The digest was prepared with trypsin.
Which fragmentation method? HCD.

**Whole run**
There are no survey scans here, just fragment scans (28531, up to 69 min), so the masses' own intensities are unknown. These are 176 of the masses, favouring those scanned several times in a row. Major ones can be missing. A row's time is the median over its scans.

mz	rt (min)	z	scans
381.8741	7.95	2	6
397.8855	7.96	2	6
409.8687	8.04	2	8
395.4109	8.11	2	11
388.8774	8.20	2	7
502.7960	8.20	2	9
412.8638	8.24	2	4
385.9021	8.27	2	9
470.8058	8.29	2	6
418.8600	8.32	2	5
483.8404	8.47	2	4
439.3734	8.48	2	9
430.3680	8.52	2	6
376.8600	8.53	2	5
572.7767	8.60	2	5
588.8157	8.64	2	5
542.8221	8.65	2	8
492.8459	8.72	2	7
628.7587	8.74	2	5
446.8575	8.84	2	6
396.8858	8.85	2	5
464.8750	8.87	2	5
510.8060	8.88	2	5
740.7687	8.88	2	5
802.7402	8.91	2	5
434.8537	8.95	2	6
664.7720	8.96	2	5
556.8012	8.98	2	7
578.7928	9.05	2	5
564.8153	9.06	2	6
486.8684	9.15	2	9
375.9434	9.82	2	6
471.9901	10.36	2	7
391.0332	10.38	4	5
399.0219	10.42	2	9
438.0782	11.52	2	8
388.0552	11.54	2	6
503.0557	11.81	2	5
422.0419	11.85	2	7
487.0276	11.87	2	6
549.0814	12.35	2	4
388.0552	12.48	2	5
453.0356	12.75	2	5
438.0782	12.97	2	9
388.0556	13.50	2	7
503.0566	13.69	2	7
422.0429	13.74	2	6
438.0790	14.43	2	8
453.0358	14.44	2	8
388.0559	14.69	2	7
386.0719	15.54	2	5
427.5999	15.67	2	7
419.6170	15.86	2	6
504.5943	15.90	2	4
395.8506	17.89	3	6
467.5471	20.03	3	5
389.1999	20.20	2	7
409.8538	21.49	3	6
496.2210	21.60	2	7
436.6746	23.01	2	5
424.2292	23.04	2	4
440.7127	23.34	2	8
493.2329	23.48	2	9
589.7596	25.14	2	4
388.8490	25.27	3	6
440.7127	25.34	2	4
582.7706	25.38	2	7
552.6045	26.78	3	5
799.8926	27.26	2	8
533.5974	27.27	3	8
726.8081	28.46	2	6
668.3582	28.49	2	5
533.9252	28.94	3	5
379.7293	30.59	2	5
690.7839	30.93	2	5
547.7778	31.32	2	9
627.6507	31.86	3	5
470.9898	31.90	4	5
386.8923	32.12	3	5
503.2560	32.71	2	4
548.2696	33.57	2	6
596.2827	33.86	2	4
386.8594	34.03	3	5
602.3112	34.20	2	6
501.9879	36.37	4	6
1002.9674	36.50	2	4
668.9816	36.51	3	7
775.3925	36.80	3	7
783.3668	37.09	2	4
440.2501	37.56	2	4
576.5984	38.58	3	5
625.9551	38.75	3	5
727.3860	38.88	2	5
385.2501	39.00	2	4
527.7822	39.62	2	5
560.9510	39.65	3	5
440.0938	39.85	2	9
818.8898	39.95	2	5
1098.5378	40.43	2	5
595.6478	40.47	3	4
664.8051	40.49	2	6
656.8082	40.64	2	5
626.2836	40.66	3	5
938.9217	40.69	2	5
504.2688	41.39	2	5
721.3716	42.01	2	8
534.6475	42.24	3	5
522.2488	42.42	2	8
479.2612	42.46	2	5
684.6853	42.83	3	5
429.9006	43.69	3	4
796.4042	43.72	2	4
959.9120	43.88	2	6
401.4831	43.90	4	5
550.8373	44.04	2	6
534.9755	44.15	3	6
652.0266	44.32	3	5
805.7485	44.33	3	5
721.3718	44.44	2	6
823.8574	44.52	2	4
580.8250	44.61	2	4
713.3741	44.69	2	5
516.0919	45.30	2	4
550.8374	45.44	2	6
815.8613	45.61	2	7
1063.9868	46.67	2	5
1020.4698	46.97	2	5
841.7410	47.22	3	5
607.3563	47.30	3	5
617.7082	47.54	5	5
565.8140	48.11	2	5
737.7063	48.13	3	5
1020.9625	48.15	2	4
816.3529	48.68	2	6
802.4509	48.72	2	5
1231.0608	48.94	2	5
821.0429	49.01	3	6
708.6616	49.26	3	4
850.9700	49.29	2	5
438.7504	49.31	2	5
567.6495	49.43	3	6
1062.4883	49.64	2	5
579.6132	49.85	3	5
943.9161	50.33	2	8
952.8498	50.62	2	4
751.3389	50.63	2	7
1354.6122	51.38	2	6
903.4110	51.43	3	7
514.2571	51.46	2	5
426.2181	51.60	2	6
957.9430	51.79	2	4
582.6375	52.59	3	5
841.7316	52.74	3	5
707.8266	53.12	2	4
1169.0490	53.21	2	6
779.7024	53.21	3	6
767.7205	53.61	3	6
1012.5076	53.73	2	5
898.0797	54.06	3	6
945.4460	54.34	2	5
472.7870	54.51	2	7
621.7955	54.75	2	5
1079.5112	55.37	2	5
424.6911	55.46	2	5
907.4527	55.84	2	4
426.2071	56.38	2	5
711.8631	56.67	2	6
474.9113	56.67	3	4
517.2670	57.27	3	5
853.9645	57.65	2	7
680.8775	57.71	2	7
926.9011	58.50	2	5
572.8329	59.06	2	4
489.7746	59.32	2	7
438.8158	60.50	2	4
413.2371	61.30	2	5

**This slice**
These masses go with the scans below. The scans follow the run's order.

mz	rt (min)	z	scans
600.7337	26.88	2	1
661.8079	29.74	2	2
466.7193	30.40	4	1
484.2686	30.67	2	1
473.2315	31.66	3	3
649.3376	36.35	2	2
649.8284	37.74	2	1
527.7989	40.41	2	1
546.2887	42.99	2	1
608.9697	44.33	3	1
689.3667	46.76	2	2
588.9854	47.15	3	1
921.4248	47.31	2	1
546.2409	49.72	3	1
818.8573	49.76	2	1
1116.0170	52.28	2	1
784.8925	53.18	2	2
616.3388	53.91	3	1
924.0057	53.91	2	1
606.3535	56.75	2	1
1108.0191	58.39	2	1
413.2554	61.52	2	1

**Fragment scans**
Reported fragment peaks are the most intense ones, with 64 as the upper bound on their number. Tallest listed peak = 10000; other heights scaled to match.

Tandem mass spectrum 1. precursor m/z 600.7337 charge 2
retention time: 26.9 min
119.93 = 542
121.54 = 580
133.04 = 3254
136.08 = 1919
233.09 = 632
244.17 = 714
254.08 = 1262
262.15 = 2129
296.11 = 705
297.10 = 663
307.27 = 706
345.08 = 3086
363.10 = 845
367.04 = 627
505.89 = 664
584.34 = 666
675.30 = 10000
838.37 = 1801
Likeliest peptide: DSC(cam)YPSNDSR
Reliability: 80%
Close rivals: anything else (20%)
Peaks accounted for: 675.30 (y(6)); 133.04 (imm C(cam)); 345.08 (b(3)-H2O); 262.15 (y(2)); 136.08 (imm Y); 838.37 (y(7)); 363.10 (b(3))

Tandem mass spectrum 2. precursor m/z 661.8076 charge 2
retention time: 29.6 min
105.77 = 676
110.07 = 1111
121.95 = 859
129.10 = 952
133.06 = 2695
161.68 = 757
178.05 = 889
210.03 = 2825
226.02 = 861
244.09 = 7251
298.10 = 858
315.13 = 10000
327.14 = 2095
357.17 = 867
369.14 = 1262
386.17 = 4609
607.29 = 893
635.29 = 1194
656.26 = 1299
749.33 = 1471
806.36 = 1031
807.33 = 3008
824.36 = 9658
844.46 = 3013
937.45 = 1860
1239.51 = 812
Likeliest peptide: DQAALPANNTHNG
Reliability: 99%
Peaks accounted for: 315.13 (b(3)); 824.36 (y(8)); 244.09 (b(2)); 386.17 (b(4)); 807.33 (y(8)-NH3); 327.14 (y(3)); 937.45 (y(9)); 369.14 (b(4)-NH3); 635.29 (int(PANNTH)); 110.07 (imm H); 806.36 (y(8)-H2O); 298.10 (b(3)-NH3)

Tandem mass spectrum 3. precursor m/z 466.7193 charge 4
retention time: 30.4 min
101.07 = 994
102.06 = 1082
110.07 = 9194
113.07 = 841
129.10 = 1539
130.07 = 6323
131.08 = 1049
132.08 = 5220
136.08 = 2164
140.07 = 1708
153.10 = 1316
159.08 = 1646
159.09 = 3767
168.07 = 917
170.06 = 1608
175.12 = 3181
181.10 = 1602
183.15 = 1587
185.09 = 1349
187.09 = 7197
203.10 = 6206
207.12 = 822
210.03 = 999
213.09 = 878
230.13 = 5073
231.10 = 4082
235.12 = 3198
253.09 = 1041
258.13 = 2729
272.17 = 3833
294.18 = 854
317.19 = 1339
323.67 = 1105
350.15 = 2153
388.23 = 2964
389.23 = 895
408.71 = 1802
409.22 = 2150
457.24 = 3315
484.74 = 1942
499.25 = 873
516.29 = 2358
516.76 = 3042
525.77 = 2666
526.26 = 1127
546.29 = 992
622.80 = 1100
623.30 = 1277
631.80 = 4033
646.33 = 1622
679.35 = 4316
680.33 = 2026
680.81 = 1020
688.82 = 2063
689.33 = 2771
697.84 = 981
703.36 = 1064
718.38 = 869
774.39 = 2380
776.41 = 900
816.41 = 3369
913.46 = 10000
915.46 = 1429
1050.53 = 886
Likeliest peptide: AWTENPDHPHYQAAAR
Reliability: 99%
Peaks accounted for: 913.46 (y(8)); 110.07 (imm H); 203.10 (int(TE-CO)); 230.13 (a(2)); 679.35 (y(6)); 231.10 (int(TE)); 631.80 (y(11)^2); 159.09 (imm W); 816.41 (y(7)); 457.24 (y(8)^2); 235.12 (int(HP)); 175.12 (y(1)); 388.23 (y(4)); 258.13 (b(2)); 525.77 (y(9)^2); 516.29 (y(5)); 136.08 (imm Y); 350.15 (int(PDH)); 688.82 (y(12)^2); 408.71 (y(7)^2); 185.09 (int(PD-CO)); 317.19 (y(3)); 623.30 (y(11)-NH3^2); 622.80 (y(11)-H2O^2); 102.06 (imm E); 253.09 (int(DH)); 101.07 (imm Q); 1050.53 (y(9)); 213.09 (int(PD)); 499.25 (y(5)-NH3); 207.12 (int(HP-CO))

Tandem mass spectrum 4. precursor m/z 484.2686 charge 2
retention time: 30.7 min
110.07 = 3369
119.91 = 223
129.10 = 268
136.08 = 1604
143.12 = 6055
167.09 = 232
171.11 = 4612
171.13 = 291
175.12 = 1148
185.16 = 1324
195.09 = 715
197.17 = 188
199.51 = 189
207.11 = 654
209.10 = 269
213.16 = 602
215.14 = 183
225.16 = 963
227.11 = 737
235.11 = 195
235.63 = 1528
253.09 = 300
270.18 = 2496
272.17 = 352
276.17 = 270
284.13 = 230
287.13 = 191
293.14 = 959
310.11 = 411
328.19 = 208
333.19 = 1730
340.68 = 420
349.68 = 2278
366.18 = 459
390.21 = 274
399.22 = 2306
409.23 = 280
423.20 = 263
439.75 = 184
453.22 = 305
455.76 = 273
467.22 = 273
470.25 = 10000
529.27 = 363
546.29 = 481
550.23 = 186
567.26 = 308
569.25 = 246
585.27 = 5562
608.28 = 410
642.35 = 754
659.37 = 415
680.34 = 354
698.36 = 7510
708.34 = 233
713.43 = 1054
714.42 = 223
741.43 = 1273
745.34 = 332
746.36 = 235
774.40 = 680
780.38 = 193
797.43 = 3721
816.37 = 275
Likeliest peptide: GLVLDHGTR
Reliability: 99%
Peaks accounted for: 470.25 (y(4)); 698.36 (y(6)); 143.12 (a(2)); 585.27 (y(5)); 171.11 (b(2)); 797.43 (y(7)); 110.07 (imm H); 270.18 (b(3)); 399.22 (y(7)^2); 349.68 (y(6)^2); 333.19 (y(3)); 235.63 (y(4)^2); 185.16 (int(LV-CO)); 175.12 (y(1)); 293.14 (y(5)^2); 227.11 (y(4)-NH3^2); 195.09 (int(HG)); 213.16 (int(LV)); 366.18 (int(LDH)); 340.68 (y(6)-H2O^2); 310.11 (int(DHG)); 680.34 (y(6)-H2O); 567.26 (y(5)-H2O); 453.22 (y(4)-NH3); 253.09 (int(DH)); 390.21 (y(7)-H2O^2); 455.76 (y(8)^2); 276.17 (y(2)); 423.20 (int(LDHG)); 167.09 (int(HG-CO)); 284.13 (y(5)-H2O^2); 328.19 (int(VLD))

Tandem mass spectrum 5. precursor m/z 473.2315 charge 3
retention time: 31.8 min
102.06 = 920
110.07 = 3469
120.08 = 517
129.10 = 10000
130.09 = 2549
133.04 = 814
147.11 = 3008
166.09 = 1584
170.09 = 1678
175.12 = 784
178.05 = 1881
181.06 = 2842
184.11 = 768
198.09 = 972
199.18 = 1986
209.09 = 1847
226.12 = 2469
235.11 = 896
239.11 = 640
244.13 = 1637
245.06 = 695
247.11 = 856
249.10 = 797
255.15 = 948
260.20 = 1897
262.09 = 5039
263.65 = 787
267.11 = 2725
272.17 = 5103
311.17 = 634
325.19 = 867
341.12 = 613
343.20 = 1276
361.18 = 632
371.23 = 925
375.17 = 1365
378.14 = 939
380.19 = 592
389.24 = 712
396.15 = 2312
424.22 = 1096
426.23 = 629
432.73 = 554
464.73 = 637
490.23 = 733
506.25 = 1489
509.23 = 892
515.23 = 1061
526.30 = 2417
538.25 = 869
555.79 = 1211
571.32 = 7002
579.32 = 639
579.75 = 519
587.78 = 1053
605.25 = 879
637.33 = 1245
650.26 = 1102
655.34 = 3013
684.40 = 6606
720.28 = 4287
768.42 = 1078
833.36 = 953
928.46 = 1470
Likeliest peptide: DKVM(ox)C(cam)IEHEIK
Reliability: 99%
Peaks accounted for: 129.10 (y(1)-H2O); 110.07 (imm H); 655.34 (y(5)); 147.11 (y(1)); 130.09 (y(1)-NH3); 226.12 (b(2)-H2O); 526.30 (y(4)); 396.15 (int(EHE)); 260.20 (y(2)); 244.13 (b(2)); 506.25 (y(8)-CH4SO^2); 928.46 (y(7)); 343.20 (b(3)); 637.33 (y(5)-H2O); 555.79 (y(9)-CH4SO^2); 650.26 (b(5)); 768.42 (y(6)); 515.23 (b(8)^2); 587.78 (y(9)^2); 378.14 (int(EHE-H2O)); 371.23 (y(3)-H2O); 102.06 (imm E); 509.23 (int(IEHE)); 538.25 (y(8)^2); 325.19 (b(3)-H2O); 133.04 (imm C(cam)); 263.65 (y(4)^2); 490.23 (b(4)); 389.24 (y(3)); 464.73 (y(7)^2); 426.23 (b(4)-CH4SO); 380.19 (int(IEH)); 579.75 (b(9)^2)

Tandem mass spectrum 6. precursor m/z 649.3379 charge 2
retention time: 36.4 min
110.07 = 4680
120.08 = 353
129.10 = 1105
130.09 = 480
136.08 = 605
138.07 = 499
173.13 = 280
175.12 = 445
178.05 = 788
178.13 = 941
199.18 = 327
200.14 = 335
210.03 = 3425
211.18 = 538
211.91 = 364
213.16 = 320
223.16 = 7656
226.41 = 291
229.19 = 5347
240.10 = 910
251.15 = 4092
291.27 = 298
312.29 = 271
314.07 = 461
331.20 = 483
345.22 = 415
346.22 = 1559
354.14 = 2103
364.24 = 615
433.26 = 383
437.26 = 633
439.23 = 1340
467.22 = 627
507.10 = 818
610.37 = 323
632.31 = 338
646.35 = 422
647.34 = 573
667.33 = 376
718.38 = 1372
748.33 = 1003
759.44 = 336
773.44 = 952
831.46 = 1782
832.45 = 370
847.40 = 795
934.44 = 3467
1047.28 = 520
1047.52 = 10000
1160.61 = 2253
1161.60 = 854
Likeliest peptide: HIISVC(cam)NEIGR
Reliability: 99%
Peaks accounted for: 1047.52 (y(9)); 223.16 (a(2)); 110.07 (imm H); 251.15 (b(2)); 934.44 (y(8)); 1160.61 (y(10)); 346.22 (b(3)-H2O); 748.33 (y(6)); 847.40 (y(7)); 364.24 (b(3)); 175.12 (y(1)); 345.22 (y(3)); 433.26 (b(4)-H2O)

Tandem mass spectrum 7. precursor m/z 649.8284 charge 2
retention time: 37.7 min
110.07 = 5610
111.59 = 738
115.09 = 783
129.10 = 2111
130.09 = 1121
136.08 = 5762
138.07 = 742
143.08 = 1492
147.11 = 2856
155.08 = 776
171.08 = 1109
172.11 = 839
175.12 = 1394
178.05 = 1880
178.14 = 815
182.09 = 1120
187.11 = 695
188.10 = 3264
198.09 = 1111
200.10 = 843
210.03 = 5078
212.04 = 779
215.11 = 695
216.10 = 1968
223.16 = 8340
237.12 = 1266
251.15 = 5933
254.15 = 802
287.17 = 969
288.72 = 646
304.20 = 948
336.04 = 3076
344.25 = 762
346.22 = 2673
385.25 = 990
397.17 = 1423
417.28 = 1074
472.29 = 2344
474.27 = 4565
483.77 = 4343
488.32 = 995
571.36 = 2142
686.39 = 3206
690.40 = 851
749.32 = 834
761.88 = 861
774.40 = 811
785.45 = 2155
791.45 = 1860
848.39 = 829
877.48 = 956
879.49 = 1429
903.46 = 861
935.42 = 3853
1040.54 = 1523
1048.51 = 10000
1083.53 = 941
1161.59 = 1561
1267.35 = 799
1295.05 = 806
Compared with scan 6, this peptide measures about 0.98 Da heavier. Shared peaks include that scan's b(2) and y(1). Moved by the same mass: scan 6's y(6) to 749.32, y(7) to 848.39, y(8) to 935.42, y(9) to 1048.51, y(10) to 1161.59.
Likeliest peptide: HIISVC(cam)N(deam)EIGR
Reliability: 98%
Peaks accounted for: 1048.51 (y(9)); 223.16 (a(2)); 251.15 (b(2)); 110.07 (imm H); 474.27 (y(4)); 935.42 (y(8)); 346.22 (b(3)-H2O); 1161.59 (y(10)); 175.12 (y(1)); 749.32 (y(6)); 848.39 (y(7))

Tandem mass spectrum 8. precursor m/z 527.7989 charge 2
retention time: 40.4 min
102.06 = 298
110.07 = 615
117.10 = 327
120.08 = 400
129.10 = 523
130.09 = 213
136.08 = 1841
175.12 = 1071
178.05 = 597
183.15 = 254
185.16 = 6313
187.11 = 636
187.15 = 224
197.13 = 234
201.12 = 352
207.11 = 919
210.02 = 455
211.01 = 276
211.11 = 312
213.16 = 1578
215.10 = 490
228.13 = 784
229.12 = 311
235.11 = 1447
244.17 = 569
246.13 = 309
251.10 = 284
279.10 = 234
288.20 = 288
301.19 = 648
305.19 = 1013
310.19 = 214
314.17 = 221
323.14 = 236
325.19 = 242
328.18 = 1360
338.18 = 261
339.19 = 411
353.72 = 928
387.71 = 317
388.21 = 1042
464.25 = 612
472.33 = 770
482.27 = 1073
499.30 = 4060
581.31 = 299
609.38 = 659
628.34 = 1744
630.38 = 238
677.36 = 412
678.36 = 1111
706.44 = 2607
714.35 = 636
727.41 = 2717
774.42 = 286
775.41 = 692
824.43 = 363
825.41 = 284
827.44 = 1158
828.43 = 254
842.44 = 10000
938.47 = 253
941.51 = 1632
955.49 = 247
Likeliest peptide: IVDVEPNLR
Reliability: 99%
Peaks accounted for: 842.44 (y(7)); 185.16 (a(2)); 499.30 (y(4)); 727.41 (y(6)); 628.34 (y(5)); 941.51 (y(8)); 213.16 (b(2)); 328.18 (b(3)); 482.27 (y(4)-NH3); 175.12 (y(1)); 187.11 (int(VD-CO)); 215.10 (int(VD)); 824.43 (y(7)-H2O); 201.12 (int(VE-CO)); 211.11 (int(VE-H2O)); 229.12 (int(VE)); 102.06 (imm E); 288.20 (y(2)); 825.41 (y(7)-NH3); 325.19 (int(PNL)); 314.17 (int(VDV))
Probable second peptide in the scan: VQISYYGPK (2+), giving 228.13 (b(2)); 244.17 (y(2)); 301.19 (y(3)); 464.25 (y(4)); 714.35 (y(6)); 827.44 (y(7)); 955.49 (y(8))

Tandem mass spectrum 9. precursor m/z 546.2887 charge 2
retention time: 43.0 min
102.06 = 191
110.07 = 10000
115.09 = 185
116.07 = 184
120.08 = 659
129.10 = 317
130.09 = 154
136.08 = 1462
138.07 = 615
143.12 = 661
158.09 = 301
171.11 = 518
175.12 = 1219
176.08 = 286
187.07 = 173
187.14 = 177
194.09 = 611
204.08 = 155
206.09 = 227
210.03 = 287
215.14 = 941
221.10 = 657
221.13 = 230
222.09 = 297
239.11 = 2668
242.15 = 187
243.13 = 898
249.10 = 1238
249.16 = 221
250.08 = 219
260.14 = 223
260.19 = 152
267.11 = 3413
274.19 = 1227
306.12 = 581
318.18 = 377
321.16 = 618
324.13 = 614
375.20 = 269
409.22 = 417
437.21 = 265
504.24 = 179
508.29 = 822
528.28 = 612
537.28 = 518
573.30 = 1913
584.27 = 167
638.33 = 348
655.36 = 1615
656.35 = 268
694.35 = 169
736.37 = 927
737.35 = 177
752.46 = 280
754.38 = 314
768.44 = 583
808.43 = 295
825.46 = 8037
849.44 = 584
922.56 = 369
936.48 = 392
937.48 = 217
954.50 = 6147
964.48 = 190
Likeliest peptide: HEGIFGLYR
Reliability: 90%
Peaks accounted for: 110.07 (imm H); 825.46 (y(7)); 954.50 (y(8)); 267.11 (b(2)); 239.11 (a(2)); 655.36 (y(5)); 136.08 (imm Y); 249.10 (b(2)-H2O); 175.12 (y(1)); 508.29 (y(4)); 143.12 (int(GI-CO)); 120.08 (imm F); 321.16 (b(6)^2); 324.13 (b(3)); 768.44 (y(6)); 306.12 (b(3)-H2O); 171.11 (int(GI)); 537.28 (prec-H2O^2); 409.22 (a(4)); 936.48 (y(8)-H2O); 318.18 (int(GIF)); 638.33 (y(5)-NH3); 754.38 (b(7)); 158.09 (y(1)-NH3); 808.43 (y(7)-NH3); 375.20 (int(GIFG)); 437.21 (b(4)); 937.48 (y(8)-NH3); 102.06 (imm E); 187.07 (int(EG))

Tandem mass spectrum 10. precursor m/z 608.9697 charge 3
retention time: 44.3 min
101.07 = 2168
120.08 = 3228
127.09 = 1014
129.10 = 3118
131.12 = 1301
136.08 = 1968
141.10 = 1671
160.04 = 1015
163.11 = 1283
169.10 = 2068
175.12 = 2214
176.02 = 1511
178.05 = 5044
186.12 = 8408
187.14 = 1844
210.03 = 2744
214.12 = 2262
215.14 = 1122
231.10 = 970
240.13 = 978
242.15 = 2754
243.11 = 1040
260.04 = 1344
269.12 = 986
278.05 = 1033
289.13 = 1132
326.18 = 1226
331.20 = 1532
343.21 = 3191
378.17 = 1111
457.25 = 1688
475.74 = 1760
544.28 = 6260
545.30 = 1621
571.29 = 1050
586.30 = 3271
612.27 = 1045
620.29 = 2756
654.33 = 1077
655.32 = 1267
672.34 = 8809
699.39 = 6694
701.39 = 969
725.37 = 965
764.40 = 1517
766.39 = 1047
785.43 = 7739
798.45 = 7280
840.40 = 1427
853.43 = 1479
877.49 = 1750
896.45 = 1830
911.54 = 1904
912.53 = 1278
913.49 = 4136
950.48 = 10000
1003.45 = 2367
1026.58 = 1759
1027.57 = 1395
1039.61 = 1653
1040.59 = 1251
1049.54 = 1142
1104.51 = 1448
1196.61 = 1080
Likeliest peptide: NVNATEFVPSFC(cam)KPSK
Reliability: 90%
Peaks accounted for: 950.48 (y(8)); 186.12 (a(2)); 120.08 (imm F); 129.10 (y(1)-H2O); 620.29 (int(PSFC(cam)K)); 214.12 (b(2)); 475.74 (y(8)^2); 331.20 (y(3)); 853.43 (y(7)); 1049.54 (y(9)); 378.17 (int(TEF)); 1196.61 (y(10)); 654.33 (y(11)-H2O^2); 766.39 (y(6))

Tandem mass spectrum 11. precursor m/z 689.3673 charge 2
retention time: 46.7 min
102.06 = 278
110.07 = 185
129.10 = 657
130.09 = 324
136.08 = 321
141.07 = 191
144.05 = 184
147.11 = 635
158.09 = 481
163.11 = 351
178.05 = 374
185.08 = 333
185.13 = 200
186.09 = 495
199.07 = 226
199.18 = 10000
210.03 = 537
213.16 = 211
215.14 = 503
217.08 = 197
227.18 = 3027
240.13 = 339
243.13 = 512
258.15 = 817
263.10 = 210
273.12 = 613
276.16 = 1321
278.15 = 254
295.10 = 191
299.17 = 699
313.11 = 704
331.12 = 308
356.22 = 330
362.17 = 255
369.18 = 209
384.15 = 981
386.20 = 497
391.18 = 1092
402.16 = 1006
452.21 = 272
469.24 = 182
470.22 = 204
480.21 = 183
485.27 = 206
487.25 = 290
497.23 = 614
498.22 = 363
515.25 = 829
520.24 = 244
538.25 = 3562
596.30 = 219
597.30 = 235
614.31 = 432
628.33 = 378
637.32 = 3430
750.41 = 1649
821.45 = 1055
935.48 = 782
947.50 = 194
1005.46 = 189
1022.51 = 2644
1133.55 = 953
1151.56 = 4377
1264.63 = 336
Likeliest peptide: LIESNAIVFDEK
Reliability: 99%
Peaks accounted for: 199.18 (a(2)); 1151.56 (y(10)); 538.25 (y(4)); 637.32 (y(5)); 227.18 (b(2)); 1022.51 (y(9)); 750.41 (y(6)); 276.16 (y(2)); 391.18 (y(3)); 821.45 (y(7)); 402.16 (int(ESNA)); 1133.55 (y(10)-H2O); 258.15 (y(2)-H2O); 935.48 (y(8)); 313.11 (int(ESN-H2O)); 299.17 (int(NAI)); 129.10 (y(1)-H2O); 147.11 (y(1)); 273.12 (int(SNA)); 243.13 (int(IE)); 215.14 (int(IE-CO)); 386.20 (int(SNAI)); 186.09 (int(NA)); 158.09 (int(NA-CO)); 628.33 (b(6)); 1264.63 (y(11)); 356.22 (b(3)); 130.09 (y(1)-NH3); 331.12 (int(ESN)); 102.06 (imm E); 362.17 (int(VFD)); 520.24 (y(4)-H2O); 199.07 (int(ES-H2O)); 213.16 (int(IV)); 263.10 (int(FD)); 185.13 (int(AI)); 217.08 (int(ES))

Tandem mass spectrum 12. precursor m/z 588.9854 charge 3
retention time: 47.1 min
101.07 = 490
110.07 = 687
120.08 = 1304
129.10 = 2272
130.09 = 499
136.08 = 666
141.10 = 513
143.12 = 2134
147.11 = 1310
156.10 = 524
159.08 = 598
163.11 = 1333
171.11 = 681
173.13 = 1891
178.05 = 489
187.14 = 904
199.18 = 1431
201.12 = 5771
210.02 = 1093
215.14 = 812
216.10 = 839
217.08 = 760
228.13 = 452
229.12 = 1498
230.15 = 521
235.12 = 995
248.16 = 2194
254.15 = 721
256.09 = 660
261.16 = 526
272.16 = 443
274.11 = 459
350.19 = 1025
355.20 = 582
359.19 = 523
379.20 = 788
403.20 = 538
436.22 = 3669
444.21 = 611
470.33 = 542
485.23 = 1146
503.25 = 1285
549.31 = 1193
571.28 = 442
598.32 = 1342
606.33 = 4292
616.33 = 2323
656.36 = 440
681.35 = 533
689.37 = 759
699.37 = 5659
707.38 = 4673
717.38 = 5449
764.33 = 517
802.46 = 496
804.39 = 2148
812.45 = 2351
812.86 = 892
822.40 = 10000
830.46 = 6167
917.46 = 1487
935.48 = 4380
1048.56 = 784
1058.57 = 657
Likeliest peptide: KSEGTLTIIDTGIGMTK
Reliability: 99%
Peaks accounted for: 822.40 (y(8)); 830.46 (b(8)); 201.12 (int(ID-CO)); 699.37 (b(7)-H2O); 717.38 (b(7)); 707.38 (y(7)); 935.48 (y(9)); 606.33 (y(6)); 436.22 (y(4)); 812.45 (b(8)-H2O); 616.33 (b(6)); 129.10 (y(1)-H2O); 248.16 (y(2)); 804.39 (y(8)-H2O); 143.12 (int(GI-CO)); 229.12 (int(ID)); 598.32 (b(6)-H2O); 147.11 (y(1)); 503.25 (b(5)); 549.31 (y(5)); 485.23 (b(5)-H2O); 350.19 (b(7)-H2O^2); 187.14 (int(TL-CO)); 215.14 (int(TL)); 379.20 (y(3)); 217.08 (int(SE)); 254.15 (int(GTL-H2O)); 171.11 (int(GI)); 256.09 (int(SEG-H2O)); 1058.57 (b(10)); 159.08 (int(GT)); 403.20 (y(8)-NH3^2); 359.19 (b(7)^2); 230.15 (y(2)-H2O); 130.09 (y(1)-NH3); 802.46 (a(8)); 274.11 (int(SEG)); 228.13 (int(GIG)); 272.16 (int(GTL)); 656.36 (b(13)-H2O^2)

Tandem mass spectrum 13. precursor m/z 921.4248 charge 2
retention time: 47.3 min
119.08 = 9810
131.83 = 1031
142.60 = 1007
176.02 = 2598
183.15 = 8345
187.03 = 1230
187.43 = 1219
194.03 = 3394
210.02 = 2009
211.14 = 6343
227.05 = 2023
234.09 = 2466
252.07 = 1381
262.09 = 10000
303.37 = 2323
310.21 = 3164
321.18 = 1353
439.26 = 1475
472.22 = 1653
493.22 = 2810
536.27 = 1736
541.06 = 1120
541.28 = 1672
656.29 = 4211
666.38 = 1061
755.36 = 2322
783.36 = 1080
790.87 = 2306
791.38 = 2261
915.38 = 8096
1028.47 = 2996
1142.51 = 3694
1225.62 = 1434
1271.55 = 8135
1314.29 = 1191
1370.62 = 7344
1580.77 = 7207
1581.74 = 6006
Likeliest peptide: TC(cam)PIVENIC(cam)VYGDSSK
Reliability: 99%
Peaks accounted for: 262.09 (b(2)); 183.15 (int(PI-CO)); 1271.55 (y(11)); 915.38 (y(8)); 1370.62 (y(12)); 1580.77 (y(14)); 211.14 (int(PI)); 656.29 (y(6)); 1142.51 (y(10)); 310.21 (int(PIV)); 1028.47 (y(9)); 493.22 (y(5)); 234.09 (a(2)); 755.36 (y(7)); 790.87 (y(14)^2); 472.22 (b(4)); 439.26 (int(PIVE)); 321.18 (y(3)); 666.38 (int(PIVENI))

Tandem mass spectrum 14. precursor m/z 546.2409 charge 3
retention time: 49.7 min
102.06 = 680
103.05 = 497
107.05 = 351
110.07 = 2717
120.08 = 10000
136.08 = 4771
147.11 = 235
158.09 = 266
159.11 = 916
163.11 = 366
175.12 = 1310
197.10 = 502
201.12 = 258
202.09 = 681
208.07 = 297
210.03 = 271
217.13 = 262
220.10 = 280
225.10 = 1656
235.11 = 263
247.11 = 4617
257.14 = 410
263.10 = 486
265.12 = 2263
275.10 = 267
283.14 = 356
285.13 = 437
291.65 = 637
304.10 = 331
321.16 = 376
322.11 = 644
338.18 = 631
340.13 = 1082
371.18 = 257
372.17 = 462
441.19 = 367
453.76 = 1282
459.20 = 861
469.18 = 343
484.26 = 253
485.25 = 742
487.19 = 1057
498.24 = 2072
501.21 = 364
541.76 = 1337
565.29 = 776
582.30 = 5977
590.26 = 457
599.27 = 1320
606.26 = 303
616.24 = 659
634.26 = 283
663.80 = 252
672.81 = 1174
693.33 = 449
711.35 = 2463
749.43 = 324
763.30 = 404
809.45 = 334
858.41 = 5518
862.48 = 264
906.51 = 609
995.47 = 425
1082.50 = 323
Likeliest peptide: EYFDSHFEPFYR
Reliability: 99%
Peaks accounted for: 120.08 (imm F); 582.30 (y(4)); 858.41 (y(6)); 136.08 (imm Y); 110.07 (imm H); 711.35 (y(5)); 265.12 (a(2)); 498.24 (y(7)^2); 225.10 (int(SH)); 541.76 (y(8)^2); 599.27 (y(9)^2); 175.12 (y(1)); 672.81 (y(10)^2); 340.13 (int(DSH)); 487.19 (int(FDSH)); 485.25 (y(3)); 102.06 (a(1)); 322.11 (int(DSH-H2O)); 291.65 (y(4)^2); 338.18 (y(2)); 197.10 (int(SH-CO)); 263.10 (int(FD)); 372.17 (int(SHF)); 590.26 (y(9)-H2O^2); 693.33 (y(5)-H2O); 285.13 (int(HF)); 995.47 (y(7)); 257.14 (int(HF-CO)); 321.16 (y(2)-NH3); 501.21 (int(SHFE)); 283.14 (y(4)-NH3^2); 1082.50 (y(8)); 275.10 (b(2)-H2O); 158.09 (y(1)-NH3); 235.11 (int(FD-CO)); 663.80 (y(10)-H2O^2)

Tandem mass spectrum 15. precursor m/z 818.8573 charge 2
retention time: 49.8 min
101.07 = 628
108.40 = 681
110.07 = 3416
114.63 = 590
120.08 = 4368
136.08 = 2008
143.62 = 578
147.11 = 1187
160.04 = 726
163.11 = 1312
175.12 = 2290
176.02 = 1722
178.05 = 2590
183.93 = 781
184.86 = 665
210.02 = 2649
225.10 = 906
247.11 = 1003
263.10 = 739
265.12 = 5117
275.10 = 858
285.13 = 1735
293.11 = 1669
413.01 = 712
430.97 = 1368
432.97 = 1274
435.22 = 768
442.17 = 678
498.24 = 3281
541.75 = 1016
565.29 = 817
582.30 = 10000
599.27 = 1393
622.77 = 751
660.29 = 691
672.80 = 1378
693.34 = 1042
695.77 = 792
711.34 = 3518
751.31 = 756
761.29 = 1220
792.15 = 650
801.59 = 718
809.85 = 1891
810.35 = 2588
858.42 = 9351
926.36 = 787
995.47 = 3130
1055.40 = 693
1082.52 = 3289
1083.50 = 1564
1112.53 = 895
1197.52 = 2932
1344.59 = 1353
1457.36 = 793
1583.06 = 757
The same neutral mass as scan 14, at another charge and at about the same time. Recurring here: scan 14's y(5), y(6), y(7), y(7)^2, y(8), y(8)^2, y(9)^2 and y(10)^2.
Likeliest peptide: EYFDSHFEPFYR
Reliability: 99%
Peaks accounted for: 582.30 (y(4)); 858.42 (y(6)); 265.12 (a(2)); 120.08 (imm F); 711.34 (y(5)); 110.07 (imm H); 1082.52 (y(8)); 498.24 (y(7)^2); 995.47 (y(7)); 1197.52 (y(9)); 810.35 (prec-NH3^2); 175.12 (y(1)); 136.08 (imm Y); 809.85 (prec-H2O^2); 285.13 (int(HF)); 293.11 (b(2)); 599.27 (y(9)^2); 672.80 (y(10)^2); 1344.59 (y(10)); 761.29 (b(6)-H2O); 693.34 (y(5)-H2O); 541.75 (y(8)^2); 225.10 (int(SH)); 275.10 (b(2)-H2O); 565.29 (y(4)-NH3); 926.36 (b(7)); 263.10 (int(FD)); 1055.40 (b(8))

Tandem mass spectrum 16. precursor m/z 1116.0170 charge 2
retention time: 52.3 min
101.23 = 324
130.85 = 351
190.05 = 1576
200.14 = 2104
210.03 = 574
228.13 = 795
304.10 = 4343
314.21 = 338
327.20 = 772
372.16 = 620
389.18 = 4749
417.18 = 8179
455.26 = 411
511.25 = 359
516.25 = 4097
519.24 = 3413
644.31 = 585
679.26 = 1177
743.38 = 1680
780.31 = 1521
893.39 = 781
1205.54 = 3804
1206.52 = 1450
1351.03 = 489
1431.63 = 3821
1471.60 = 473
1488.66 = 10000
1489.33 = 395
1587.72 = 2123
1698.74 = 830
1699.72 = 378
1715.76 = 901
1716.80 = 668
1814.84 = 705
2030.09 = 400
Likeliest peptide: (ac)-M(ox)NIVQVGPEPSQITC(cam)PSC(cam)R
Reliability: 99%
Peaks accounted for: 1488.66 (y(13)); 417.18 (b(3)); 389.18 (a(3)); 304.10 (b(2)); 516.25 (b(4)); 1431.63 (y(12)); 1205.54 (y(10)); 519.24 (y(4)); 1587.72 (y(14)); 200.14 (int(NI-CO)); 743.38 (b(6)); 190.05 (b(1)); 780.31 (y(6)); 679.26 (y(5)); 1698.74 (y(15)-NH3); 228.13 (int(NI)); 893.39 (y(7)); 327.20 (int(NIV)); 1814.84 (y(16)); 644.31 (b(5)); 455.26 (int(NIVQ))

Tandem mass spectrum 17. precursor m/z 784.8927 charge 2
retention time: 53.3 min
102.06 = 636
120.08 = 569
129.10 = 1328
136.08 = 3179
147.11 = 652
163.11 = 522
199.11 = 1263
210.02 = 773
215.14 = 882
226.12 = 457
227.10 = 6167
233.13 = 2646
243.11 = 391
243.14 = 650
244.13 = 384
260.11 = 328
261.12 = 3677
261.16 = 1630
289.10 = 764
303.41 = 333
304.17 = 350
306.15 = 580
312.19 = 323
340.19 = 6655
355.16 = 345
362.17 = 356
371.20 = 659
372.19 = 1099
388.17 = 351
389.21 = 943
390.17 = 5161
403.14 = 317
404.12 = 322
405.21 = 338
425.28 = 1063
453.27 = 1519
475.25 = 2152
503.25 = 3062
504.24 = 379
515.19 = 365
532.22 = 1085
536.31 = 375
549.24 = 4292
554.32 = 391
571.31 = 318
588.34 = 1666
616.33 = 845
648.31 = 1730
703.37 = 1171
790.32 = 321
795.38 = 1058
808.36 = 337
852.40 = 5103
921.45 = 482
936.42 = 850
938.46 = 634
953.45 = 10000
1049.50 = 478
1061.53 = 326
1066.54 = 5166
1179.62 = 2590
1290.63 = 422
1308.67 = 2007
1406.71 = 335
Likeliest peptide: YPELITGFVC(cam)QNK
Reliability: 99%
Peaks accounted for: 953.45 (y(8)); 340.19 (int(PEL)); 227.10 (int(PE)); 1066.54 (y(9)); 390.17 (b(3)); 852.40 (y(7)); 549.24 (y(4)); 261.12 (b(2)); 136.08 (imm Y); 503.25 (b(4)); 233.13 (a(2)); 1179.62 (y(10)); 475.25 (a(4)); 1308.67 (y(11)); 648.31 (y(5)); 588.34 (a(5)); 261.16 (y(2)); 453.27 (int(PELI)); 129.10 (y(1)-H2O); 199.11 (int(PE-CO)); 703.37 (y(12)^2); 372.19 (y(3)-NH3); 532.22 (y(4)-NH3); 795.38 (y(6)); 389.21 (y(3)); 215.14 (int(IT)); 936.42 (y(8)-NH3); 616.33 (b(5)); 289.10 (int(C(cam)Q)); 371.20 (y(3)-H2O); 147.11 (y(1)); 243.14 (int(EL)); 102.06 (imm E); 306.15 (int(TGF)); 120.08 (imm F); 1049.50 (y(9)-NH3); 1290.63 (b(11)-H2O); 243.11 (b(2)-H2O); 554.32 (int(PELIT)); 244.13 (y(2)-NH3); 362.17 (a(3)); 388.17 (int(VC(cam)Q)); 304.17 (int(GFV)); 405.21 (int(TGFV)); 260.11 (int(VC(cam))); 403.14 (int(C(cam)QN))

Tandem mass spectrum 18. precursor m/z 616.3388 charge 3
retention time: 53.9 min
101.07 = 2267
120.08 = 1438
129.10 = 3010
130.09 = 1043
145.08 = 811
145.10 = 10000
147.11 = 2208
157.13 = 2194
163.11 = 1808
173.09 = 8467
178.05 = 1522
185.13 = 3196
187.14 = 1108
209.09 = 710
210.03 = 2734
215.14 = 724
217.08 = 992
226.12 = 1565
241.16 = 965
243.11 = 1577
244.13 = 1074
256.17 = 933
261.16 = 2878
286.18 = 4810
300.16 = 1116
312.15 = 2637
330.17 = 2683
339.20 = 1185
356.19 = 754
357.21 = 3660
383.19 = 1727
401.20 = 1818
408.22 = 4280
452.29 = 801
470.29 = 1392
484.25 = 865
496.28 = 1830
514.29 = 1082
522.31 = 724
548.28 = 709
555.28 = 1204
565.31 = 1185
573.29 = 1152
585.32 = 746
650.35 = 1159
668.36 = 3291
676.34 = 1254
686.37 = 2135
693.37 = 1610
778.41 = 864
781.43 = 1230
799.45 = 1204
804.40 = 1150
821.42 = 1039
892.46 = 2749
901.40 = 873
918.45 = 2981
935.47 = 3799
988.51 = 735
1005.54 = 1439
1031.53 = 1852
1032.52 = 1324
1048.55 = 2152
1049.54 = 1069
Likeliest peptide: TALAIDTIINQQR(cit)FNK
Reliability: 90%
Peaks accounted for: 145.10 (a(2)); 173.09 (b(2)); 286.18 (b(3)); 408.22 (y(3)); 935.47 (y(7)); 357.21 (b(4)); 668.36 (b(7)-H2O); 185.13 (int(AL)); 129.10 (y(1)-H2O); 918.45 (y(7)-NH3); 261.16 (y(2)); 330.17 (int(IDT)); 312.15 (int(IDT-H2O)); 101.07 (imm Q); 147.11 (y(1)); 157.13 (int(AL-CO)); 1048.55 (y(8)); 686.37 (b(7)); 1031.53 (y(8)-NH3); 401.20 (int(AIDT)); 693.37 (y(5)); 243.11 (int(NQ)); 120.08 (imm F); 470.29 (b(5)); 676.34 (y(5)-NH3); 781.43 (y(13)^2); 799.45 (b(8)); 339.20 (b(4)-H2O); 565.31 (y(4)); 804.40 (y(6)-NH3); 300.16 (int(AID)); 187.14 (int(TI-CO)); 244.13 (y(2)-NH3); 130.09 (y(1)-NH3); 821.42 (y(6)); 217.08 (int(DT)); 256.17 (int(ALA)); 452.29 (b(5)-H2O); 356.19 (int(INQ)); 585.32 (b(6)); 215.14 (int(TI)); 548.28 (y(4)-NH3)

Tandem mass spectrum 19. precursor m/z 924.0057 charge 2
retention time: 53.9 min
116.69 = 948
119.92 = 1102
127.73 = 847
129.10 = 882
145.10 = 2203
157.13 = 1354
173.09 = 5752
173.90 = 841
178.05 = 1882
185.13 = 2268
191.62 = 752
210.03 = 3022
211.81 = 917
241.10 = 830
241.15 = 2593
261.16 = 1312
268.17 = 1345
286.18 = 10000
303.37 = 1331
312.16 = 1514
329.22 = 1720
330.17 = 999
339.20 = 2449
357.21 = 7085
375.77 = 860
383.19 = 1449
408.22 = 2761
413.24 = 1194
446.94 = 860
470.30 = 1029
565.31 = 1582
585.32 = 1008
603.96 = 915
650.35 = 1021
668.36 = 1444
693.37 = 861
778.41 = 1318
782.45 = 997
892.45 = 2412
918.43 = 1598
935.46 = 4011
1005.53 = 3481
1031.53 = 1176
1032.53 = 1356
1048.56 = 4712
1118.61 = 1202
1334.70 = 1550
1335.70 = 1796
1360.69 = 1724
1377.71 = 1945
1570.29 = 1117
Same neutral mass as scan 18, at another charge and at about the same time. Recurring here: that scan's b(5), b(6), y(2), y(3), y(4), y(5), y(7) and y(8).
Likeliest peptide: TALAIDTIINQQR(cit)FNK
Reliability: 90%
Peaks accounted for: 286.18 (b(3)); 357.21 (b(4)); 173.09 (b(2)); 1048.56 (y(8)); 935.46 (y(7)); 408.22 (y(3)); 339.20 (b(4)-H2O); 185.13 (int(AL)); 145.10 (a(2)); 1377.71 (y(11)); 1360.69 (y(11)-NH3); 329.22 (a(4)); 565.31 (y(4)); 312.16 (int(IDT-H2O)); 668.36 (b(7)-H2O); 157.13 (int(AL-CO)); 268.17 (b(3)-H2O); 261.16 (y(2)); 413.24 (int(LAID)); 1031.53 (y(8)-NH3); 470.30 (b(5)); 585.32 (b(6)); 330.17 (int(IDT)); 129.10 (y(1)-H2O); 693.37 (y(5))

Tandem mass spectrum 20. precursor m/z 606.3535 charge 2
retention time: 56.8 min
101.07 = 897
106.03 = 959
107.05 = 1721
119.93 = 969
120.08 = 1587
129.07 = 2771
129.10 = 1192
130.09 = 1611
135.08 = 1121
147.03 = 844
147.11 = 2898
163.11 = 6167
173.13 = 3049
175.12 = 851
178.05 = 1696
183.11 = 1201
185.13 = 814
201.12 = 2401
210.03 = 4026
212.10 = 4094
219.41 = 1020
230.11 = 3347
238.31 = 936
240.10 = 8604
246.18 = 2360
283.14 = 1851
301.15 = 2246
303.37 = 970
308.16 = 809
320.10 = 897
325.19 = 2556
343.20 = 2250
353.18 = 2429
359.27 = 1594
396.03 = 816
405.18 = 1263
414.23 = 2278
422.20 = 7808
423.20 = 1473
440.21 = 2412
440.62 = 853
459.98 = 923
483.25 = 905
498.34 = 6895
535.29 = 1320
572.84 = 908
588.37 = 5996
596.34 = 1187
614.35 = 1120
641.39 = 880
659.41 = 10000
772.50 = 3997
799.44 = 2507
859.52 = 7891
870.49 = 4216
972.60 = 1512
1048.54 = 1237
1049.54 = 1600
Likeliest peptide: (pyro)-QQISLATQLVK
Reliability: 99%
Peaks accounted for: 659.41 (y(6)); 240.10 (b(2)); 859.52 (y(8)); 422.20 (b(4)-H2O); 588.37 (y(5)); 212.10 (a(2)); 772.50 (y(7)); 230.11 (int(TQ)); 173.13 (int(IS-CO)); 147.11 (y(1)); 325.19 (a(3)); 353.18 (b(3)); 440.21 (b(4)); 201.12 (int(IS)); 246.18 (y(2)); 414.23 (int(LATQ)); 343.20 (int(TQL)); 301.15 (int(ATQ)); 283.14 (int(ATQ-H2O)); 130.09 (y(1)-NH3); 359.27 (y(3)); 972.60 (y(9)); 535.29 (b(5)-H2O); 183.11 (int(IS-H2O)); 129.10 (y(1)-H2O); 101.07 (imm Q); 641.39 (y(6)-H2O); 185.13 (int(LA))

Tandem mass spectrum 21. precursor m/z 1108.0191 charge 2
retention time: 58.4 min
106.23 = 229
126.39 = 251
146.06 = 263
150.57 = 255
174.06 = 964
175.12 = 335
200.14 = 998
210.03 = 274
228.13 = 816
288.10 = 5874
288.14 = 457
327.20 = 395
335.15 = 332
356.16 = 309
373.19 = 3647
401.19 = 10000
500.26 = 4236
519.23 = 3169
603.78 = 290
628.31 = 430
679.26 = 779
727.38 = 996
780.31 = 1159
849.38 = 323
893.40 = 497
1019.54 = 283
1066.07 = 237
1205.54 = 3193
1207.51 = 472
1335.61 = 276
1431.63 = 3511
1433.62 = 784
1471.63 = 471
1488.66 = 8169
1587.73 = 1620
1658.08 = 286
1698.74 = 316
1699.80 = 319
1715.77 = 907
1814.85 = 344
Against scan 16, this peptide measures about 16.00 Da lighter. Shared peaks include scan 16's y(5), y(6), y(7), y(10), y(12), y(13), y(14) and y(16). Moved by the same mass: that scan's b(1) to 174.06, b(2) to 288.10, b(3) to 401.19, b(4) to 500.26, b(5) to 628.31.
Likeliest peptide: (ac)-MNIVQVGPEPSQITC(cam)PSC(cam)R
Reliability: 99%
Peaks accounted for: 401.19 (b(3)); 1488.66 (y(13)); 288.10 (b(2)); 500.26 (b(4)); 373.19 (a(3)); 1431.63 (y(12)); 1205.54 (y(10)); 519.23 (y(4)); 1587.73 (y(14)); 780.31 (y(6)); 200.14 (int(NI-CO)); 727.38 (b(6)); 174.06 (b(1)); 1715.77 (y(15)); 228.13 (int(NI)); 679.26 (y(5)); 893.40 (y(7)); 1471.63 (y(13)-NH3); 628.31 (b(5)); 327.20 (int(NIV)); 1814.85 (y(16)); 175.12 (y(1)); 335.15 (y(2)); 849.38 (y(15)-H2O^2); 146.06 (a(1))

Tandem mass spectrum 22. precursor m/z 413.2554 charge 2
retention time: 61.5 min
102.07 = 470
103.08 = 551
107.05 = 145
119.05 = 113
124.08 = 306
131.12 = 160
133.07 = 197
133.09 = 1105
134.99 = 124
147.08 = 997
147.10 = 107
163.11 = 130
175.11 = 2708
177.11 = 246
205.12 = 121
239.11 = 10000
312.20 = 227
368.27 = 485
Likeliest peptide: no confident match

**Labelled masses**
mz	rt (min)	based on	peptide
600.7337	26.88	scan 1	DSC(cam)YPSNDSR (uncertain)
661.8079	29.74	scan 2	DQAALPANNTHNG
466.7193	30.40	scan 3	AWTENPDHPHYQAAAR
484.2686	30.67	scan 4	GLVLDHGTR
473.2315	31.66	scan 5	DKVM(ox)C(cam)IEHEIK
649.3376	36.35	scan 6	HIISVC(cam)NEIGR
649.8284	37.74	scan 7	HIISVC(cam)N(deam)EIGR
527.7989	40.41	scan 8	IVDVEPNLR
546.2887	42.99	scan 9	HEGIFGLYR
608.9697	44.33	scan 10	NVNATEFVPSFC(cam)KPSK
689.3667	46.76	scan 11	LIESNAIVFDEK
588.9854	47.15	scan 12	KSEGTLTIIDTGIGMTK
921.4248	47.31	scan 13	TC(cam)PIVENIC(cam)VYGDSSK
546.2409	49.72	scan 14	EYFDSHFEPFYR
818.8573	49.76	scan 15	EYFDSHFEPFYR
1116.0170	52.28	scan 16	(ac)-M(ox)NIVQVGPEPSQITC(cam)PSC(cam)R
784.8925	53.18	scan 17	YPELITGFVC(cam)QNK
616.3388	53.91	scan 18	TALAIDTIINQQR(cit)FNK
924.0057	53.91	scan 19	TALAIDTIINQQR(cit)FNK
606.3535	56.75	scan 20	(pyro)-QQISLATQLVK
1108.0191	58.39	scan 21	(ac)-MNIVQVGPEPSQITC(cam)PSC(cam)R
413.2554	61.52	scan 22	no label